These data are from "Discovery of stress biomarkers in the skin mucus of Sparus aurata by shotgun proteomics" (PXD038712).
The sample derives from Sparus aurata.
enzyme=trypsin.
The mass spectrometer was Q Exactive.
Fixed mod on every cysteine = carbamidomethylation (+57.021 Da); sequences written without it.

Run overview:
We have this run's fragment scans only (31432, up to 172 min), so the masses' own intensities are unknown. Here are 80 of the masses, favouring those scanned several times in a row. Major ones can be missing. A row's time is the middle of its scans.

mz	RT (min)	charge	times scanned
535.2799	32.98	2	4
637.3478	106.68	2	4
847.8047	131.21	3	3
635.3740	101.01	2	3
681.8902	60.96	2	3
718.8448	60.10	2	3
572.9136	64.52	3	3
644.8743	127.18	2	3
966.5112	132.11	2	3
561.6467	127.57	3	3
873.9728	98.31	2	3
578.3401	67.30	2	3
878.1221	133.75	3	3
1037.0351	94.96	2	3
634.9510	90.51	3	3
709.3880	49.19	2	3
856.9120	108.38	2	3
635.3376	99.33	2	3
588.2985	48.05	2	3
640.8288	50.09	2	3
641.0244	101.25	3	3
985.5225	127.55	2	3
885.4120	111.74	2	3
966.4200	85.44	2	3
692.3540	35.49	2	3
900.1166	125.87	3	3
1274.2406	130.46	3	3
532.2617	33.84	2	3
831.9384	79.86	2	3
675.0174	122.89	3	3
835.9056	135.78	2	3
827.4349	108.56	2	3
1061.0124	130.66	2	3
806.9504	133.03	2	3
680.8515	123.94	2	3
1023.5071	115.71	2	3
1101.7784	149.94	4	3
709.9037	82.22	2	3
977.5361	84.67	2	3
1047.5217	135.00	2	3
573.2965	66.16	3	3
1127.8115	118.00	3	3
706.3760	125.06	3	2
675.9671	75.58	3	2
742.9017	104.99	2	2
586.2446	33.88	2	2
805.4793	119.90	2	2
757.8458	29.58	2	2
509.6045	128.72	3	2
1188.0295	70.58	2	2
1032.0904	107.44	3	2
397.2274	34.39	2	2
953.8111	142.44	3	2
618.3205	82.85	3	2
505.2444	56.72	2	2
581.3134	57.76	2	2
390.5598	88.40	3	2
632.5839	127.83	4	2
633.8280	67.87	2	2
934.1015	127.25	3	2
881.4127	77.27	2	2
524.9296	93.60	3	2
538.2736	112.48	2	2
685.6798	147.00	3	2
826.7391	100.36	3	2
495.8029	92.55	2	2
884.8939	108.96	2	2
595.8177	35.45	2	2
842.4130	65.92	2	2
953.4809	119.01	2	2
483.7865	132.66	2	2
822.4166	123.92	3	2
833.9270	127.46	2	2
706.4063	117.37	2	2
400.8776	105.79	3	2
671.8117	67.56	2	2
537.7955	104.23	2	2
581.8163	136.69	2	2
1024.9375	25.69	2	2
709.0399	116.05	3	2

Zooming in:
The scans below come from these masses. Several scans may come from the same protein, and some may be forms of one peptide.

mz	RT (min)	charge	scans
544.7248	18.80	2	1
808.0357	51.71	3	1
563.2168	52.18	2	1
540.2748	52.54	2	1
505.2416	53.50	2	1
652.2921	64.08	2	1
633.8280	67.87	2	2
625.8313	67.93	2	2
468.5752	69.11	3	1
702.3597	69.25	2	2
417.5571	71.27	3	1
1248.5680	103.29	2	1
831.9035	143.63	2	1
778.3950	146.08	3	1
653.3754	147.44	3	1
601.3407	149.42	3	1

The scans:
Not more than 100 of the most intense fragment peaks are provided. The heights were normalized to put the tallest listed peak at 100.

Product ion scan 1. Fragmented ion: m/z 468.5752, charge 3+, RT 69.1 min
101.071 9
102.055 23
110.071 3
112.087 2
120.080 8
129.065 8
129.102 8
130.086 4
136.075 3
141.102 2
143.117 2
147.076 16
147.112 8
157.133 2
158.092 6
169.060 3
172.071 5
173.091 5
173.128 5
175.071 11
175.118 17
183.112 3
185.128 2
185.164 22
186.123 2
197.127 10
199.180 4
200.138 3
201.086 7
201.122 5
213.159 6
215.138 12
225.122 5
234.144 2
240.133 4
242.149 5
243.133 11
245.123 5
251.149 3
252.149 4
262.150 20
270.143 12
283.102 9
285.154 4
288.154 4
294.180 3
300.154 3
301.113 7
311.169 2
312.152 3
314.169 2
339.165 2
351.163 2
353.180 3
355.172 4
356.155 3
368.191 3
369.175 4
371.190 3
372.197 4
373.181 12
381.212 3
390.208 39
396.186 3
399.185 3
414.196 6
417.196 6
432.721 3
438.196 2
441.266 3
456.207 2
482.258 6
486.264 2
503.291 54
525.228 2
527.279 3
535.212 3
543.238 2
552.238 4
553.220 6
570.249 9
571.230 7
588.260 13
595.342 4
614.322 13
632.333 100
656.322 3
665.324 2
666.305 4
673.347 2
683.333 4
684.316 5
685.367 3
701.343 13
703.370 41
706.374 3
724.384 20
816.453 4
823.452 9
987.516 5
Peptide call: SSLEGNLAEIQSR
P(correct): 99%
Alternatives: none found
Peak assignments:
  632.333 y5
  503.291 y4
  703.370 y6
  390.208 y3
  102.055 immonium E
  262.150 y2
  175.118 y1
  147.076 a2
  614.322 y5-H2O
  588.260 b6
  701.343 b7
  215.138 internal-LE-CO
  270.143 b3-H2O
  373.181 y3-NH3
  243.133 internal-LE
  175.071 b2
  570.249 b6-H2O
  283.102 internal-EGN-H2O
  101.071 immonium Q
  301.113 internal-EGN
  201.086 internal-AE
  571.230 b6-NH3
  414.196 internal-LEGN
  417.196 b4
  158.092 y1-NH3
  172.071 internal-GN
  242.149 internal-IQ
  201.122 internal-SL
  173.128 internal-SL-CO
  225.122 internal-LE-H2O
  173.091 internal-AE-CO
  987.516 y9
  245.123 y2-NH3
  684.316 b7-NH3
  372.197 y3-H2O
  285.154 internal-GNL
  816.453 y7
  683.333 b7-H2O
  288.154 b3
  252.149 y4²⁺
  353.180 internal-EIQ-H2O
  183.112 internal-SL-H2O
  399.185 b4-H2O
  371.190 internal-EIQ
  300.154 internal-LEG
  112.087 immonium R-NH3
  456.207 b5-H2O
  185.128 internal-LA
  314.169 internal-LAE
  157.133 internal-LA-CO
  486.264 y4-NH3
  673.347 a7

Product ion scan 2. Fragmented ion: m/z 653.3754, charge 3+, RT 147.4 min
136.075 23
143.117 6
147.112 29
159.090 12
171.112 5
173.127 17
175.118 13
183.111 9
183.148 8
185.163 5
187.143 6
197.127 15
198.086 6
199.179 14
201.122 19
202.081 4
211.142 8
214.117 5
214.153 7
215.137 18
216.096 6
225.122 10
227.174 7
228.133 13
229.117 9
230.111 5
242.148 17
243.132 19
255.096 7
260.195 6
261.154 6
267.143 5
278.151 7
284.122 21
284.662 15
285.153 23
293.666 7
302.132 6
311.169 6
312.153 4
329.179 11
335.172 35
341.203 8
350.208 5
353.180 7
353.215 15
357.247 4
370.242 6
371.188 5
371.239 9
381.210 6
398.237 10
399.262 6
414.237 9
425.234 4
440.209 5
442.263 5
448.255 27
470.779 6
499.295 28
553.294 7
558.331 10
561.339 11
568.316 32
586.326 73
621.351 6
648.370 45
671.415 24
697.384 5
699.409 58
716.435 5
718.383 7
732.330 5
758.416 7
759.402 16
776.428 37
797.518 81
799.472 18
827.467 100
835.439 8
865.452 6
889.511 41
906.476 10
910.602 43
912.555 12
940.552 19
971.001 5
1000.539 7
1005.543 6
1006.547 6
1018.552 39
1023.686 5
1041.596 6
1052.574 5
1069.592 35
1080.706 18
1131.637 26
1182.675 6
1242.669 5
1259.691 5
Peptide call: RTLQSLQIELQSLLGMK
P(correct): 99%
Alternatives: none found
Peak assignments:
  827.467 b7
  586.326 b5
  699.409 b6
  648.370 y6
  889.511 y8
  1018.552 y9
  776.428 y7
  335.172 y3
  1069.592 b9
  568.316 b5-H2O
  147.112 y1
  499.295 b4
  448.255 y4
  1131.637 y10
  671.415 a6
  285.153 b5-NH3²⁺
  201.122 internal-SL
  940.552 b8
  243.132 internal-IE
  215.137 internal-TL
  799.472 a7
  242.148 internal-LQ
  173.127 internal-SL-CO
  759.402 y7-NH3
  197.127 internal-TL-H2O
  284.662 b5-H2O²⁺
  199.179 internal-LL-CO
  912.555 a8
  561.339 y5
  329.179 internal-LQS
  558.331 a5
  225.122 internal-IE-H2O
  414.237 b7²⁺
  183.111 internal-SL-H2O
  371.239 b3
  341.203 b6-H2O²⁺
  278.151 y2
  227.174 internal-LL
  293.666 b5²⁺
  1000.539 y9-H2O
  353.180 internal-QIE-H2O
  214.153 internal-LQ-CO
  758.416 y7-H2O
  311.169 internal-LQS-H2O
  1182.675 b10
  216.096 internal-QS
  187.143 internal-TL-CO
  143.117 internal-LG-CO
  470.779 b8²⁺
  198.086 internal-QS-H2O
  621.351 y11-H2O²⁺
  1041.596 a9
  350.208 b6²⁺
  1052.574 b9-NH3
  1242.669 y11-NH3
  1259.691 y11
  371.188 internal-QIE
  171.112 internal-LG
  442.263 internal-LQSL

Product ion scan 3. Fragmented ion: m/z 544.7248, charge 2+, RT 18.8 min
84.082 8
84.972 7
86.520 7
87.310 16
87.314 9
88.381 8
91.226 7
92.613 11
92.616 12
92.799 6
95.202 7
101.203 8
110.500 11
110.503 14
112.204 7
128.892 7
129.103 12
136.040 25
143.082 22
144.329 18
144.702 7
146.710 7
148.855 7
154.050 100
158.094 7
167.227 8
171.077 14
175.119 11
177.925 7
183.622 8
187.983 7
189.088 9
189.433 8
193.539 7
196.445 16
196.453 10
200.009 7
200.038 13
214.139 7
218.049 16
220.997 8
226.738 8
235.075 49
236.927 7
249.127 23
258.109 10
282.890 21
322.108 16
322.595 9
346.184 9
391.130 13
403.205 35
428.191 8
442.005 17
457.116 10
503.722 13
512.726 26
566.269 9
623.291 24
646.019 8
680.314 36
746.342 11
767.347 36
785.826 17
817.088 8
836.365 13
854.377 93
Peptide call: SM(ox)SSGGYGGGGR
P(correct): 99%
Alternatives: none found
Peak assignments:
  854.377 y10
  235.075 b2
  767.347 y9
  680.314 y8
  403.205 y5
  512.726 p-CH4SO²⁺
  623.291 y7
  322.108 b3
  171.077 b2-CH4SO
  836.365 y10-H2O
  391.130 b4-H2O
  175.119 y1
  258.109 b3-CH4SO
  566.269 y6
  346.184 y4
  158.094 y1-NH3

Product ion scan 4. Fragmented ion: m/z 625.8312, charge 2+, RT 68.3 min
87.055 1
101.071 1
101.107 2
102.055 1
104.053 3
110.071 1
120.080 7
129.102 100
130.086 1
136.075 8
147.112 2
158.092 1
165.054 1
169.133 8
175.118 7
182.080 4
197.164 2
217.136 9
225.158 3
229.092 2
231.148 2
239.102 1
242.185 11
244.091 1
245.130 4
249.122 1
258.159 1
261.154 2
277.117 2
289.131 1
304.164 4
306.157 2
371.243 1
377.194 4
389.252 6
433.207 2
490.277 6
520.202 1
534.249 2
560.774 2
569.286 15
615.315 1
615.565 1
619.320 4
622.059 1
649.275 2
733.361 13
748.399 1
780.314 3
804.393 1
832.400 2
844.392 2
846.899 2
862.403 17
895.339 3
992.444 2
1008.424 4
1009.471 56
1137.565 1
Peptide call: LKFENELAMR
P(correct): 99%
Alternatives: none found
Peak assignments:
  1009.471 y8
  862.403 y7
  569.286 y9²⁺
  733.361 y6
  242.185 b2
  175.118 y1
  120.080 immonium F
  490.277 y4
  389.252 b3
  619.320 y5
  377.194 y3
  225.158 b2-NH3
  104.053 immonium M
  560.774 y9-NH3²⁺
  277.117 internal-FE
  306.157 y2
  844.392 y7-H2O
  101.107 immonium K
  992.444 y8-NH3
  1137.565 y9
  87.055 immonium N
  289.131 y2-NH3
  615.315 b5-NH3
  244.091 internal-EN
  371.243 b3-H2O
  249.122 internal-FE-CO
  158.092 y1-NH3
  102.055 immonium E
  520.202 internal-FENE
Likely also present: LMLDMDGTDNK, charge 2, m/z 626.78; its peaks: y1 147.112, b2 245.130, y2 261.154, y5 534.249, y6 649.275, y7 780.314, y8 895.339, y9 1008.424

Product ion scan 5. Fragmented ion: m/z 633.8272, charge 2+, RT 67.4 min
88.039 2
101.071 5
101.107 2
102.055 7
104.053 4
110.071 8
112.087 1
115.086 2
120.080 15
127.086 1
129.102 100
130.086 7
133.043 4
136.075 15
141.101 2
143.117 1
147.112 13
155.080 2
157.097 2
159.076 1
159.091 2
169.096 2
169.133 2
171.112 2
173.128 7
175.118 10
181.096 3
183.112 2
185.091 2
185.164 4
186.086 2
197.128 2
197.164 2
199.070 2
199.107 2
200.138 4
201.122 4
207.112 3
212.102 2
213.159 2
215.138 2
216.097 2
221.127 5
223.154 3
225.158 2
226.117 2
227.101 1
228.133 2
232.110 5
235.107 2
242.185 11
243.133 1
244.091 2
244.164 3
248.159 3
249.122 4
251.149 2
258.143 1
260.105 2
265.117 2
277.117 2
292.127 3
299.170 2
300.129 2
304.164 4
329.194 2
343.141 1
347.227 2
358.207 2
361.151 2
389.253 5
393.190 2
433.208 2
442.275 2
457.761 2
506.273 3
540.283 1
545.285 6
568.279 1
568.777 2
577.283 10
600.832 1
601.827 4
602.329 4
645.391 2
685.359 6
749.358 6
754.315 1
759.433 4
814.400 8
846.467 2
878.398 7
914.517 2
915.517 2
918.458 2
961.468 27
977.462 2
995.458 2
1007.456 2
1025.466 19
Relative to scan 4, this peptide measures about 15.99 Da heavier. Shared peaks include that scan's b2, b3 and y1. Shifted by that mass: that scan's y3 to 393.190, y4 to 506.273, y6 to 749.358, y7 to 878.398, y8 to 1025.466.
Peptide call: LKFENELAM(ox)R
P(correct): 99%
Alternatives: none found
Peak assignments:
  961.468 y8-CH4SO
  1025.466 y8
  120.080 immonium F
  242.185 b2
  577.283 y9²⁺
  175.118 y1
  814.400 y7-CH4SO
  102.055 immonium E
  878.398 y7
  749.358 y6
  545.285 y9-CH4SO²⁺
  685.359 y6-CH4SO
  389.253 b3
  602.329 p-CH4SO²⁺+i
  601.827 p-CH4SO²⁺
  104.053 immonium M
  506.273 y4
  393.190 y3
  1007.456 y8-H2O
  225.158 b2-NH3
  442.275 y4-CH4SO
  101.107 immonium K
  329.194 y3-CH4SO
  568.777 y9-NH3²⁺
  568.279 y9-H2O²⁺
  112.087 immonium R-NH3

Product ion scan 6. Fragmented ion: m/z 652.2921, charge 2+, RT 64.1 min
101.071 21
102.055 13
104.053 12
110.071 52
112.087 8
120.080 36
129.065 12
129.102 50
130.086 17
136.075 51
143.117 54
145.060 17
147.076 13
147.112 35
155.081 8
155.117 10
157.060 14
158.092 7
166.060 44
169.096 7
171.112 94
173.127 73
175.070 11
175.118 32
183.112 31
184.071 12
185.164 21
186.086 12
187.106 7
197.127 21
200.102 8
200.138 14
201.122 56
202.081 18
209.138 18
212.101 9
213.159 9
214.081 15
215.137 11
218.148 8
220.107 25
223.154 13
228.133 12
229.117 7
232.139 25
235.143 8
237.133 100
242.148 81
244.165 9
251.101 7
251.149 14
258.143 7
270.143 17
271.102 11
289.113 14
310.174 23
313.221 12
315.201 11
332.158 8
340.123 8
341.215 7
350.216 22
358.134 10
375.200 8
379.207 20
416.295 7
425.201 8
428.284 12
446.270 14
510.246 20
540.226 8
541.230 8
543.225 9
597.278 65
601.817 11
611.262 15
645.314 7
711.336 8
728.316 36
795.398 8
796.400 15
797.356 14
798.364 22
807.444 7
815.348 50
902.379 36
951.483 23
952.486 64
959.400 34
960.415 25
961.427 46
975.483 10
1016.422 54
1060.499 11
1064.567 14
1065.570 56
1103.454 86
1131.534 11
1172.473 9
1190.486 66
Peptide call: ISSGGSSMSMFGR
P(correct): 99%
Alternatives: none found
Peak assignments:
  1103.454 y11
  173.127 a2
  1190.486 y12
  597.278 y5
  201.122 b2
  1016.422 y10
  815.348 y7
  120.080 immonium F
  728.316 y6
  902.379 y8
  959.400 y9
  175.118 y1
  183.112 b2-H2O
  232.139 y2
  379.207 y3
  510.246 y4
  202.081 internal-SGG
  270.143 b3-H2O
  289.113 internal-SSGG
  184.071 internal-SGG-H2O
  104.053 immonium M
  1172.473 y12-H2O
  543.225 y11-H2O²⁺
  112.087 immonium R-NH3
  158.092 y1-NH3
Likely also present: VAAVYSVADDYK, charge 2, m/z 650.83; its peaks: y1 147.112, b2 171.112, b3 242.148, y2 310.174, b4 341.215, y3 425.201, y4 540.226, y5 611.262

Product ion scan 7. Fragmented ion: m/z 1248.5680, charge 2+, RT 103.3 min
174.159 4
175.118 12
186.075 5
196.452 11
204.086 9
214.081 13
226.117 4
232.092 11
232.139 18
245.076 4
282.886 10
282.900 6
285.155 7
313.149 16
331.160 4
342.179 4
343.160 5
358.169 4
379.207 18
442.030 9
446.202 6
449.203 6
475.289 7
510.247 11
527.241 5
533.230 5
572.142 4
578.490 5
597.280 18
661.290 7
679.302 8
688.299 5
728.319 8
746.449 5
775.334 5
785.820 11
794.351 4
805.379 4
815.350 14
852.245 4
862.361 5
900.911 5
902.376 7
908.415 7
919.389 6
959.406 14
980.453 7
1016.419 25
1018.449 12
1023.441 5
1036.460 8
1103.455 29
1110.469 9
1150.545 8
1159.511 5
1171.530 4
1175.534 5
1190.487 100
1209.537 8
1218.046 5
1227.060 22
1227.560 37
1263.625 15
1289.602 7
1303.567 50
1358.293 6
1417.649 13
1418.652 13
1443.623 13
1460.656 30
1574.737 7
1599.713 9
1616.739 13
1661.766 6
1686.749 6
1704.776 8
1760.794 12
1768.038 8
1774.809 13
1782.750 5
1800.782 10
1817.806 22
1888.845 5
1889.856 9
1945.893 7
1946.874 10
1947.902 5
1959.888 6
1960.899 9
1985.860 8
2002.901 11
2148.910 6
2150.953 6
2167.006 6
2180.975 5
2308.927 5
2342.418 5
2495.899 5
Compared with scan 6, this peptide measures about 1192.55 Da heavier. Shared peaks include that scan's y5, y6, y7, y8, y9, y10, y11 and y12.
Peptide call: SGSVYGGAGGSGVR(cit)ISSGGSSMSMFGR
P(correct): 90%
Alternatives: none found
Peak assignments:
  1190.487 y12
  1303.567 y13
  1460.656 y14
  1103.455 y11
  1016.419 y10
  1817.806 y19
  379.207 y3
  232.139 y2
  597.280 y5
  313.149 b4-H2O
  815.350 y7
  959.406 y9
  1616.739 y16
  214.081 b3-H2O
  1443.623 y14-NH3
  1018.449 b13-H2O
  1760.794 y18
  175.118 y1
  2002.901 y22
  232.092 b3
  510.247 y4
  1800.782 y19-NH3
  1889.856 y20+i
  1599.713 y16-NH3
  679.302 b8
  1985.860 y22-NH3
  728.319 y6
  1036.460 b13
  902.376 y8
  661.290 b8-H2O
  1289.602 b15-NH3
  1945.893 y21
  919.389 b12-H2O
  1686.749 y17-NH3
  1888.845 y20
  775.334 b10-H2O
  533.230 b6-H2O
  1175.534 b14-H2O
  862.361 b11-H2O
  331.160 b4

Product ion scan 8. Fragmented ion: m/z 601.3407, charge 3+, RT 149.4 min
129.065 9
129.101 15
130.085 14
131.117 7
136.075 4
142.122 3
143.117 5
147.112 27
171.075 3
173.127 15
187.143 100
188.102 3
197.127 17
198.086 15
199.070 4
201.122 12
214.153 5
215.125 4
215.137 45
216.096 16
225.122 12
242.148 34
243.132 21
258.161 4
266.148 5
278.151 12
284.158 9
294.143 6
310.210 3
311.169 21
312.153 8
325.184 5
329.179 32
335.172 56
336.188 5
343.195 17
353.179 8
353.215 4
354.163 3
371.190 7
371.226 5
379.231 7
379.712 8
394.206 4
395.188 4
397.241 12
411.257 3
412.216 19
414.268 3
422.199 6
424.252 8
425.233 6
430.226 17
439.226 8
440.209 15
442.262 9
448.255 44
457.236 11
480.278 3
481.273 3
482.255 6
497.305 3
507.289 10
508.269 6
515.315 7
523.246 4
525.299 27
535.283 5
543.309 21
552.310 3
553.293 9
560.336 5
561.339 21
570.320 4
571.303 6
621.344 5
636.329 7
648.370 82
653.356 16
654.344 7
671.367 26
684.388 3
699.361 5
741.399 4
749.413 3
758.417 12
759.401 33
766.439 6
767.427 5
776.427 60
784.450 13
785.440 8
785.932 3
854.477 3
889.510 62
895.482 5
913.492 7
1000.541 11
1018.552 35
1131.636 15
Against scan 2, this peptide measures about 156.10 Da lighter. Shared peaks include that scan's y3, y4, y5, y6, y7, y8, y9 and y10. Moved by the same mass: that scan's b3 to 215.137 (b2 here), b4 to 343.195 (b3 here), b5 to 430.226 (b4 here), b6 to 543.309 (b5 here), b7 to 671.367 (b6 here).
Peptide call: TLQSLQIELQSLLGMK
P(correct): 99%
Alternatives: none found
Peak assignments:
  187.143 a2
  648.370 y6
  889.510 y8
  776.427 y7
  335.172 y3
  215.137 b2
  448.255 y4
  1018.552 y9
  242.148 internal-LQ
  759.401 y7-NH3
  329.179 internal-LQS
  525.299 b5-H2O
  147.112 y1
  671.367 b6
  311.169 internal-LQS-H2O
  243.132 internal-IE
  543.309 b5
  561.339 y5
  412.216 b4-H2O
  197.127 b2-H2O
  343.195 b3
  430.226 b4
  216.096 internal-QS
  653.356 b6-H2O
  198.086 internal-QS-H2O
  1131.636 y10
  173.127 internal-SL-CO
  129.101 y1-H2O
  130.085 y1-NH3
  784.450 b7
  278.151 y2
  201.122 internal-SL
  225.122 internal-IE-H2O
  758.417 y7-H2O
  457.236 internal-QSLQ
  1000.541 y9-H2O
  442.262 internal-LQSL
  379.712 y7-H2O²⁺
  353.179 internal-QIE-H2O
  654.344 b6-NH3
  515.315 a5
  913.492 b8
  371.190 internal-QIE
  766.439 b7-H2O
  214.153 internal-LQ-CO
  621.344 y11-H2O²⁺
  895.482 b8-H2O
  371.226 internal-SLLG
  767.427 b7-NH3
  325.184 b3-H2O
  188.102 internal-QS-CO

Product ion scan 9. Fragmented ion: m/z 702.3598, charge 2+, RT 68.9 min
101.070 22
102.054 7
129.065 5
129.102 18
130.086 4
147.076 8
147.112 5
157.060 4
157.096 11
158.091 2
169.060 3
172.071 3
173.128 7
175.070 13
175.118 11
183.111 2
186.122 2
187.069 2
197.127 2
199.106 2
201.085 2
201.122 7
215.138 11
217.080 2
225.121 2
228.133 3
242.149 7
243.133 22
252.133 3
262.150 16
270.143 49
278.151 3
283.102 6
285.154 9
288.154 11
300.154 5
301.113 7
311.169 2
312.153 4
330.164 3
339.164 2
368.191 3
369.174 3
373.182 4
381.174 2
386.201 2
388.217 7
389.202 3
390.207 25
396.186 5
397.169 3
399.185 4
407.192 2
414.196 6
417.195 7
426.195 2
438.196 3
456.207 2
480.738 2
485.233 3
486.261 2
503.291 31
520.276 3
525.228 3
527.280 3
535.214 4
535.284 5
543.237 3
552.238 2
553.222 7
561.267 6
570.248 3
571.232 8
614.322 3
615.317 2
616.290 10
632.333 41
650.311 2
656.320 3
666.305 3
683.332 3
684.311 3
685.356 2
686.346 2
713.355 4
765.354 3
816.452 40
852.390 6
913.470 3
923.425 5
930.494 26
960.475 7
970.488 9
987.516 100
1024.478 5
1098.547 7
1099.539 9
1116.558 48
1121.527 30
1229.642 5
Same neutral mass as scan 1, in a different charge state and at about the same time. Shared peaks include scan 1's b4, y1, y2, y3, y4, y5, y7 and y9.
Peptide call: SSLEGNLAEIQSR
P(correct): 99%
Alternatives: none found
Peak assignments:
  987.516 y9
  270.143 b3-H2O
  1116.558 y10
  632.333 y5
  816.452 y7
  503.291 y4
  930.494 y8
  390.207 y3
  243.133 internal-LE
  101.070 immonium Q
  262.150 y2
  175.070 b2
  175.118 y1
  288.154 b3
  215.138 internal-LE-CO
  1099.539 y10-NH3
  285.154 internal-GNL
  970.488 y9-NH3
  147.076 a2
  571.232 b6-NH3
  173.128 internal-SL-CO
  102.054 immonium E
  417.195 b4
  201.122 internal-SL
  242.149 internal-IQ
  301.113 internal-EGN
  1098.547 y10-H2O
  414.196 internal-LEGN
  283.102 internal-EGN-H2O
  300.154 internal-LEG
  1229.642 y11
  399.185 b4-H2O
  157.060 b2-H2O
  312.153 internal-SLE-H2O
  373.182 y3-NH3
  570.248 b6-H2O
  684.311 b7-NH3
  389.202 a4
  169.060 internal-EG-H2O
  228.133 internal-NL
  172.071 internal-GN
  330.164 internal-SLE
  683.332 b7-H2O
  614.322 y5-H2O
  913.470 y8-NH3
  183.111 internal-SL-H2O
  201.085 internal-AE
  225.121 internal-LE-H2O
  456.207 b5-H2O
  686.346 y6-NH3
  187.069 internal-EG
  486.261 y4-NH3
  685.356 y6-H2O
  158.091 y1-NH3

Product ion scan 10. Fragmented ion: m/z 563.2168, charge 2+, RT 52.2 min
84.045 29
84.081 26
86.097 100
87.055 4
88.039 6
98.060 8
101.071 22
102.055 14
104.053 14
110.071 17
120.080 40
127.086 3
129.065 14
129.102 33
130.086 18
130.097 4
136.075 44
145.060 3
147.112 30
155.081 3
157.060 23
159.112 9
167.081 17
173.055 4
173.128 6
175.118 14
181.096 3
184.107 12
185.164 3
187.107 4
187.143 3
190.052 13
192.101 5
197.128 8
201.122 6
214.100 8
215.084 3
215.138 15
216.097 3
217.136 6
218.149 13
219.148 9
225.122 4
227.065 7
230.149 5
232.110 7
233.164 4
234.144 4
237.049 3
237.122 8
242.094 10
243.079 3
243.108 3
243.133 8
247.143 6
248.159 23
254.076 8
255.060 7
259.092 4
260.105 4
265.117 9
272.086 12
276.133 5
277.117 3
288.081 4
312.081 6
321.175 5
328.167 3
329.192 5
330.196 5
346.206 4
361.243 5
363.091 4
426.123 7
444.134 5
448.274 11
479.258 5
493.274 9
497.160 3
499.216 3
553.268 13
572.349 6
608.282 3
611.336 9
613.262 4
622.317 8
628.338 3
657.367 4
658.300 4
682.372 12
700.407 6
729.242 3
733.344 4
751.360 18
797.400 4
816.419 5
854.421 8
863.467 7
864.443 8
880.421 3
Peptide call: (ac)-M(ox)MM(ox)SSYSSK
P(correct): 60%
Alternatives: (ac)-M(ox)M(ox)MSSYSSK (20%); (ac)-MM(ox)M(ox)SSYSSK (5%)
Peak assignments for the leading candidate:
  136.075 immonium Y
  129.102 y1-H2O
  147.112 y1
  84.081 immonium K-NH3
  130.086 y1-NH3
  104.053 immonium M
  190.052 b1
  321.175 y3
  658.300 y6
  234.144 y2

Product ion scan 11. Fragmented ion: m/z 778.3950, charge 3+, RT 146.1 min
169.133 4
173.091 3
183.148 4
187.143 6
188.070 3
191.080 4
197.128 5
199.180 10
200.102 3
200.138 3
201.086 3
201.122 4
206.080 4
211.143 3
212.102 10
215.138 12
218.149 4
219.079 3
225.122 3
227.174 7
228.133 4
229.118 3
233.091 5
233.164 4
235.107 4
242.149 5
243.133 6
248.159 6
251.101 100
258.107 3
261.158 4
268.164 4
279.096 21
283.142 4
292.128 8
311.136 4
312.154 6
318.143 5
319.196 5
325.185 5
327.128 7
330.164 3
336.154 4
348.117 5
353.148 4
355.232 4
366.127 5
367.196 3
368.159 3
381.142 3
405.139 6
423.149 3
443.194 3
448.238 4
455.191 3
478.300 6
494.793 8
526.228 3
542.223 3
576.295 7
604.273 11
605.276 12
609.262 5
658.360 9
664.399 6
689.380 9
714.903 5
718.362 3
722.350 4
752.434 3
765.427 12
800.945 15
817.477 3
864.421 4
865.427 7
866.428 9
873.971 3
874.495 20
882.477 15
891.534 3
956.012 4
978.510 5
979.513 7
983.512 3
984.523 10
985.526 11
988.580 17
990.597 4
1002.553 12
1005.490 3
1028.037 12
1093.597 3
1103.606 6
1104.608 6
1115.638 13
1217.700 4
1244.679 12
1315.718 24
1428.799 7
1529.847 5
Peptide call: DYSGFYATIAELQGKIQEATK
P(correct): 99%
Alternatives: none found
Peak assignments:
  251.101 a2
  1315.718 y12
  279.096 b2
  874.495 y8
  882.477 y16²⁺
  800.945 y15²⁺
  1115.638 y10
  765.427 y14²⁺
  1244.679 y11
  1028.037 y19²⁺
  1002.553 y9
  215.138 internal-TI
  985.526 y9-NH3
  984.523 y18²⁺
  689.380 y6
  658.360 y12²⁺
  292.128 internal-SGF
  1428.799 y13
  576.295 y5
  405.139 b4-H2O
  248.159 y2
  187.143 internal-TI-CO
  243.133 internal-EL
  1529.847 y14
  714.903 y13²⁺
  242.149 internal-LQ
  197.128 internal-TI-H2O
  319.196 y3
  318.143 internal-YAT-H2O
  348.117 b3-H2O
  366.127 b3
  448.238 y4
  235.107 internal-YA
  336.154 internal-YAT
  956.012 y17²⁺
  311.136 internal-FY
  283.142 internal-FY-CO
  368.159 internal-GFY
  873.971 y16-NH3²⁺
  817.477 y7
  225.122 internal-EL-H2O
  258.107 internal-QE
  455.191 internal-YSGF
  201.086 internal-AE
  423.149 b4
  173.091 internal-AT

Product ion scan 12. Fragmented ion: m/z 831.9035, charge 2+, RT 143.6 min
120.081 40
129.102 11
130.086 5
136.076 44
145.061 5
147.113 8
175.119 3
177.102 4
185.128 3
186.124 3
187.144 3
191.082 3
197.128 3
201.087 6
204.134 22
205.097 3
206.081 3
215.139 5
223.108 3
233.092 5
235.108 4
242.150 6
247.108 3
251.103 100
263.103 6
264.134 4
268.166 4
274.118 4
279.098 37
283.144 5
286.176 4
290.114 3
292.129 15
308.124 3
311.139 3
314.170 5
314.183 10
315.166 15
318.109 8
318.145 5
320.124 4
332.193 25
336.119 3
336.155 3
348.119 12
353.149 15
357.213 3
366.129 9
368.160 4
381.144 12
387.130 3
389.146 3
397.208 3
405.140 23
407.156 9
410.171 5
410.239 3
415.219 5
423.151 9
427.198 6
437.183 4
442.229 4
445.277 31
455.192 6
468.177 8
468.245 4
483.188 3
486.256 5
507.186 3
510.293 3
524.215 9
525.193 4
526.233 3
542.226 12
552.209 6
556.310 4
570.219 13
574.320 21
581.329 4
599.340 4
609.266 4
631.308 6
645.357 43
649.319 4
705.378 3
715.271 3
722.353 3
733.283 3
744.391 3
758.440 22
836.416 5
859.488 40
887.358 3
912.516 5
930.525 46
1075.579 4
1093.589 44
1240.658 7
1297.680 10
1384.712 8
Against scan 11, the neutral mass is about 670.37 Da lighter. Recurring here: that scan's b2, b3 and b4. Moved by the same mass: scan 11's y10 to 445.277 (y4 here), y11 to 574.320 (y5 here), y12 to 645.357 (y6 here), y13 to 758.440 (y7 here), y14 to 859.488 (y8 here).
Peptide call: DYSGFYATIAELQGK
P(correct): 99%
Alternatives: none found
Peak assignments:
  251.103 a2
  930.525 y9
  1093.589 y10
  136.076 immonium Y
  645.357 y6
  859.488 y8
  120.081 immonium F
  279.098 b2
  445.277 y4
  332.193 y3
  405.140 b4-H2O
  204.134 y2
  758.440 y7
  574.320 y5
  315.166 y3-NH3
  292.129 internal-SGF
  570.219 b5
  542.226 a5
  348.119 b3-H2O
  129.102 y1-H2O
  1297.680 y12
  314.183 y3-H2O
  366.129 b3
  423.151 b4
  1384.712 y13
  147.113 y1
  1240.658 y11
  242.150 internal-LQ
  201.087 internal-AE
  455.192 internal-YSGF
  552.209 b5-H2O
  145.061 internal-SG
  912.516 y9-H2O
  130.086 y1-NH3
  283.144 internal-FY-CO
  314.170 internal-IAE
  415.219 internal-TIAE
  215.139 internal-TI
  318.145 internal-YAT-H2O
  268.166 internal-ATI-H2O
  368.160 internal-GFY
  1075.579 y10-H2O
  556.310 y5-H2O
  177.102 internal-GF-CO
  274.118 internal-SGF-H2O
  286.176 internal-ATI
  235.108 internal-YA
  442.229 internal-AELQ
  290.114 internal-YSG-H2O
  185.128 internal-IA
  357.213 internal-ATIA
  205.097 internal-GF
  197.128 internal-TI-H2O
  186.124 y2-H2O
  715.271 b6-H2O
  311.139 internal-FY
  733.283 b6
  187.144 internal-TI-CO
  336.155 internal-YAT
  308.124 internal-YSG
  887.358 b8-H2O

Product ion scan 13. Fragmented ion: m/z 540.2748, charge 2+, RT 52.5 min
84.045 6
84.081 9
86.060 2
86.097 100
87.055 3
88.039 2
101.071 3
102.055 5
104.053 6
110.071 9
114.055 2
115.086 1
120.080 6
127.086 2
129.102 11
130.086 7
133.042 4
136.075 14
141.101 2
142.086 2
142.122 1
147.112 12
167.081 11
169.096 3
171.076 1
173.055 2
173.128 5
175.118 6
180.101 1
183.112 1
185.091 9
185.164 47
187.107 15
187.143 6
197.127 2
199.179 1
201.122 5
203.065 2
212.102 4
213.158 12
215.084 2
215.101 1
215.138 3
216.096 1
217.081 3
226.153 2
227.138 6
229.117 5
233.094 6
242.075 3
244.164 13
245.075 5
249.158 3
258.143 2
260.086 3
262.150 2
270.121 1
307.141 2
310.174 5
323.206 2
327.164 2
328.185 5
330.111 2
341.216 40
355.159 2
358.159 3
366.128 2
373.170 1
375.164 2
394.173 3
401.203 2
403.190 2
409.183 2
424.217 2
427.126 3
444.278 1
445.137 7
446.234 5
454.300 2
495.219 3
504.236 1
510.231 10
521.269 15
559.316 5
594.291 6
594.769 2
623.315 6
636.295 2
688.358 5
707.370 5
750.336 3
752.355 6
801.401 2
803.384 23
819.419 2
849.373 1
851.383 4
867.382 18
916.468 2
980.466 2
Peptide call: VLDELTM(ox)SR
P(correct): 99%
Alternatives: none found
Peak assignments:
  86.097 immonium L/I
  185.164 a2
  803.384 y7-CH4SO
  867.382 y7
  213.158 b2
  510.231 y4
  175.118 y1
  104.053 immonium M
  623.315 y5
  752.355 y6
  84.045 immonium E-H2O
  559.316 y5-CH4SO
  328.185 b3
  688.358 y6-CH4SO
  102.055 immonium E
  310.174 b3-H2O
  446.234 y4-CH4SO
  358.159 internal-LDE
  88.039 immonium D
  980.466 y8
  262.150 y2
  916.468 y8-CH4SO
  409.183 y3
  849.373 y7-H2O

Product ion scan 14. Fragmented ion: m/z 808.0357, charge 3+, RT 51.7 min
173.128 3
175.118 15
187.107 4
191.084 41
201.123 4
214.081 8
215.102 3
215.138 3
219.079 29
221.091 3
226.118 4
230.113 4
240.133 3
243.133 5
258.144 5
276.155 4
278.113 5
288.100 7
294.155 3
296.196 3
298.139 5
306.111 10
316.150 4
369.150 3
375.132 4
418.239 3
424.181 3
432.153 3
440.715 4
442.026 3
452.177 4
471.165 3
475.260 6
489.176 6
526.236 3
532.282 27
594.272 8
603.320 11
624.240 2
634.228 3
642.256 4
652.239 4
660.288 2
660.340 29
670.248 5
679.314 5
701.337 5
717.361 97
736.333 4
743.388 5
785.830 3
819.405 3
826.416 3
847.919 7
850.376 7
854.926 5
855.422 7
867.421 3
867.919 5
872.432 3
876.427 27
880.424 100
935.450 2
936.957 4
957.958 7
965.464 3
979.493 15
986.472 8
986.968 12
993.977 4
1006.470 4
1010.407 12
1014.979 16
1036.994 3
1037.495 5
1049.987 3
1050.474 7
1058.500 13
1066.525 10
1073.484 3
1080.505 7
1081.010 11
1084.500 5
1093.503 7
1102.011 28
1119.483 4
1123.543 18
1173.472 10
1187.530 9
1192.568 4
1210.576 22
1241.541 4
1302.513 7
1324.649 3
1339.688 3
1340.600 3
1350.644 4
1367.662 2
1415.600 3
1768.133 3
Peptide call: SMSSGGYGGGGRRSGSVYGGAGGSGVR isolated at M+2
P(correct): 90%
Alternatives: none found
Peak assignments:
  880.424 y10
  717.361 y9
  191.084 a2
  660.340 y8
  219.079 b2
  532.282 y6
  1210.576 y14
  1123.543 y13
  175.118 y1
  979.493 y11
  603.320 y7
  1066.525 y12
  306.111 b3
  288.100 b3-H2O
  475.260 y5
  489.176 b6-H2O
  670.248 b7
  278.113 a3
  867.919 y20-NH3²⁺+i
  440.715 y10²⁺
  1192.568 y14-H2O
  187.107 internal-SV
  642.256 a7
  375.132 b4-H2O
  652.239 b7-H2O
  418.239 y4
  867.421 y20-NH3²⁺
  432.153 b5-H2O
  221.091 internal-GY

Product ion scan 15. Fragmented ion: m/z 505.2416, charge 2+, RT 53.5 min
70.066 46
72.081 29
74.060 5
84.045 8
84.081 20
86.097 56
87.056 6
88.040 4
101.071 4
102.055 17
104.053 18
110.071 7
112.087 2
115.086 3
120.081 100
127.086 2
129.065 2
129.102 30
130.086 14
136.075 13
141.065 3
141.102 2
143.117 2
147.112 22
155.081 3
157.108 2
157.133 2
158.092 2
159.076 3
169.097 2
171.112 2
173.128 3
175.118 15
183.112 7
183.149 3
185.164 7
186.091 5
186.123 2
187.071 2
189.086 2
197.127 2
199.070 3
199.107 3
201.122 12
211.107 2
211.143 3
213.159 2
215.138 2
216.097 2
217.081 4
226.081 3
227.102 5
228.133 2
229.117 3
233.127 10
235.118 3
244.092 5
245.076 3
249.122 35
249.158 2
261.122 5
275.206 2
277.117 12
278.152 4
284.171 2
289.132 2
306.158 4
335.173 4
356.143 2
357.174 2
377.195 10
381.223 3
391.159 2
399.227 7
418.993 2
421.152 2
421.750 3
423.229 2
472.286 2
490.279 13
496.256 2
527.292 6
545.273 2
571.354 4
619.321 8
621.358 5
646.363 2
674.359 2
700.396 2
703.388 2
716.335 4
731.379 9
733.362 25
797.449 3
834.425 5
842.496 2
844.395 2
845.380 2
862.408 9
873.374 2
Relative to scan 4, this peptide measures about 241.18 Da lighter. Recurring here: that scan's y1, y2, y3, y4, y5, y6 and y7.
Peptide call: FENELAMR
P(correct): 99%
Alternatives: none found
Peak assignments:
  120.081 immonium F
  86.097 immonium L/I
  249.122 a2
  733.362 y6
  104.053 immonium M
  102.055 immonium E
  175.118 y1
  490.279 y4
  277.117 b2
  377.195 y3
  862.408 y7
  84.045 immonium E-H2O
  619.321 y5
  87.056 immonium N
  244.092 internal-EN
  306.158 y2
  716.335 y6-NH3
  226.081 internal-EN-H2O
  158.092 y1-NH3
  289.132 y2-NH3
  845.380 y7-NH3
  216.097 internal-EN-CO
  112.087 immonium R-NH3
  357.174 internal-NEL
  844.395 y7-H2O
  391.159 b3
  157.108 y1-H2O

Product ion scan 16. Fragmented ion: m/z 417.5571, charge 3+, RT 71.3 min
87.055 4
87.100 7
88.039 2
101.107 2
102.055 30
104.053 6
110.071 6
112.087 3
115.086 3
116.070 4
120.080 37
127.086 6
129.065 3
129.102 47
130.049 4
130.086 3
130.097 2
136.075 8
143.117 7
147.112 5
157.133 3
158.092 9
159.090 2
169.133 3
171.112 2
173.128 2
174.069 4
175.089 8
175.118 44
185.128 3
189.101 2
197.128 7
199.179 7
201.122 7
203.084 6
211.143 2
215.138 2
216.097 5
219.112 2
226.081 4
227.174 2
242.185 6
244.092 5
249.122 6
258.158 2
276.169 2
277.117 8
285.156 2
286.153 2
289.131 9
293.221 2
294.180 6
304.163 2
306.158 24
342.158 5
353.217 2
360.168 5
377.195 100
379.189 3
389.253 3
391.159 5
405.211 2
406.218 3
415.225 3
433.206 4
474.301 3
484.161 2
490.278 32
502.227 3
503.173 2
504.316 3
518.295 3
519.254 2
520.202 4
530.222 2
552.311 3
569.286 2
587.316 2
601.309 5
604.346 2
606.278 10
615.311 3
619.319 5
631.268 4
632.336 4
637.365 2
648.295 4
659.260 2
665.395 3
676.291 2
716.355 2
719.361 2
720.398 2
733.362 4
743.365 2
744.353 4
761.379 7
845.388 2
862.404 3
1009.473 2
The same neutral mass as scan 4, in a different charge state, but 3 min later. Recurring here: that scan's y2, y3, y4, y5, y6, y7, y8 and y9²⁺.
Peptide call: LKFENELAMR
P(correct): 99%
Alternatives: none found
Peak assignments:
  377.195 y3
  175.118 y1
  120.080 immonium F
  490.278 y4
  102.055 immonium E
  306.158 y2
  289.131 y2-NH3
  158.092 y1-NH3
  175.089 internal-AM-CO
  277.117 internal-FE
  761.379 b6
  249.122 internal-FE-CO
  104.053 immonium M
  242.185 b2
  203.084 internal-AM
  619.319 y5
  216.097 internal-EN-CO
  244.092 internal-EN
  391.159 internal-FEN
  601.309 y5-H2O
  360.168 y3-NH3
  520.202 internal-FENE
  87.055 immonium N
  226.081 internal-EN-H2O
  744.353 b6-NH3
  632.336 b5
  733.362 y6
  518.295 b4
  112.087 immonium R-NH3
  157.133 internal-LA-CO
  389.253 b3
  615.311 b5-NH3
  862.404 y7
  185.128 internal-LA
  405.211 internal-KFE
  569.286 y9²⁺
  276.169 internal-KF
  1009.473 y8
  519.254 internal-KFEN
  604.346 a5
  189.101 y3²⁺
  743.365 b6-H2O
  101.107 immonium K

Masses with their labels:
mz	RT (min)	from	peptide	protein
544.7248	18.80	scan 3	SM(ox)SSGGYGGGGR	Keratin, type I cytoskeletal 13-like (A0A671WEC4) (or a close relative)
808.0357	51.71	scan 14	SMSSGGYGGGGRRSGSVYGGAGGSGVR isolated at M+2	Keratin, type I cytoskeletal 13-like (A0A671WEC4) (or a close relative)
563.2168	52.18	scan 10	(ac)-M(ox)MM(ox)SSYSSK (site uncertain)	Keratin, type I cytoskeletal 13-like (A0A671WEC4) (or a close relative)
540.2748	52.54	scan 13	VLDELTM(ox)SR	Keratin, type I cytoskeletal 13-like (A0A671WEC4) (or a close relative)
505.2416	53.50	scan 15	FENELAMR	Keratin, type I cytoskeletal 13-like (A0A671WEC4) (or a close relative)
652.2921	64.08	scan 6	ISSGGSSMSMFGR	Keratin, type I cytoskeletal 13-like (A0A671WEC4) (or a close relative)
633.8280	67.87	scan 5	LKFENELAM(ox)R	Keratin, type I cytoskeletal 13-like (A0A671WEC4) (or a close relative)
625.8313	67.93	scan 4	LKFENELAMR	Keratin, type I cytoskeletal 13-like (A0A671WEC4) (or a close relative)
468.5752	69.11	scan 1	SSLEGNLAEIQSR	a variant or close relative of Keratin, type I cytoskeletal 13-like (A0A671WEC4)
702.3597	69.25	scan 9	SSLEGNLAEIQSR	a variant or close relative of Keratin, type I cytoskeletal 13-like (A0A671WEC4)
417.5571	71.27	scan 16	LKFENELAMR	Keratin, type I cytoskeletal 13-like (A0A671WEC4) (or a close relative)
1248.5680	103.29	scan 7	SGSVYGGAGGSGVR(cit)ISSGGSSMSMFGR	Keratin, type I cytoskeletal 13-like (A0A671WEC4) (or a close relative)
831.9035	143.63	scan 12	DYSGFYATIAELQGK	Keratin, type I cytoskeletal 13-like (A0A671WEC4) (or a close relative)
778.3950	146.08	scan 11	DYSGFYATIAELQGKIQEATK	Keratin, type I cytoskeletal 13-like (A0A671WEC4) (or a close relative)
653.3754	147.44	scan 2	RTLQSLQIELQSLLGMK	a variant or close relative of Keratin, type I cytoskeletal 13-like (A0A671WEC4)
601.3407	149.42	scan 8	TLQSLQIELQSLLGMK	a variant or close relative of Keratin, type I cytoskeletal 13-like (A0A671WEC4)

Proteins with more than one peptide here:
- Scans 1, 2, 3, 4, 5, 6, 7, 8, 9, 10, 11, 12, 13, 14, 15 and 16: 13 peptides of Keratin, type I cytoskeletal 13-like (LOC115575999, A0A671WEC4) or of its close relatives.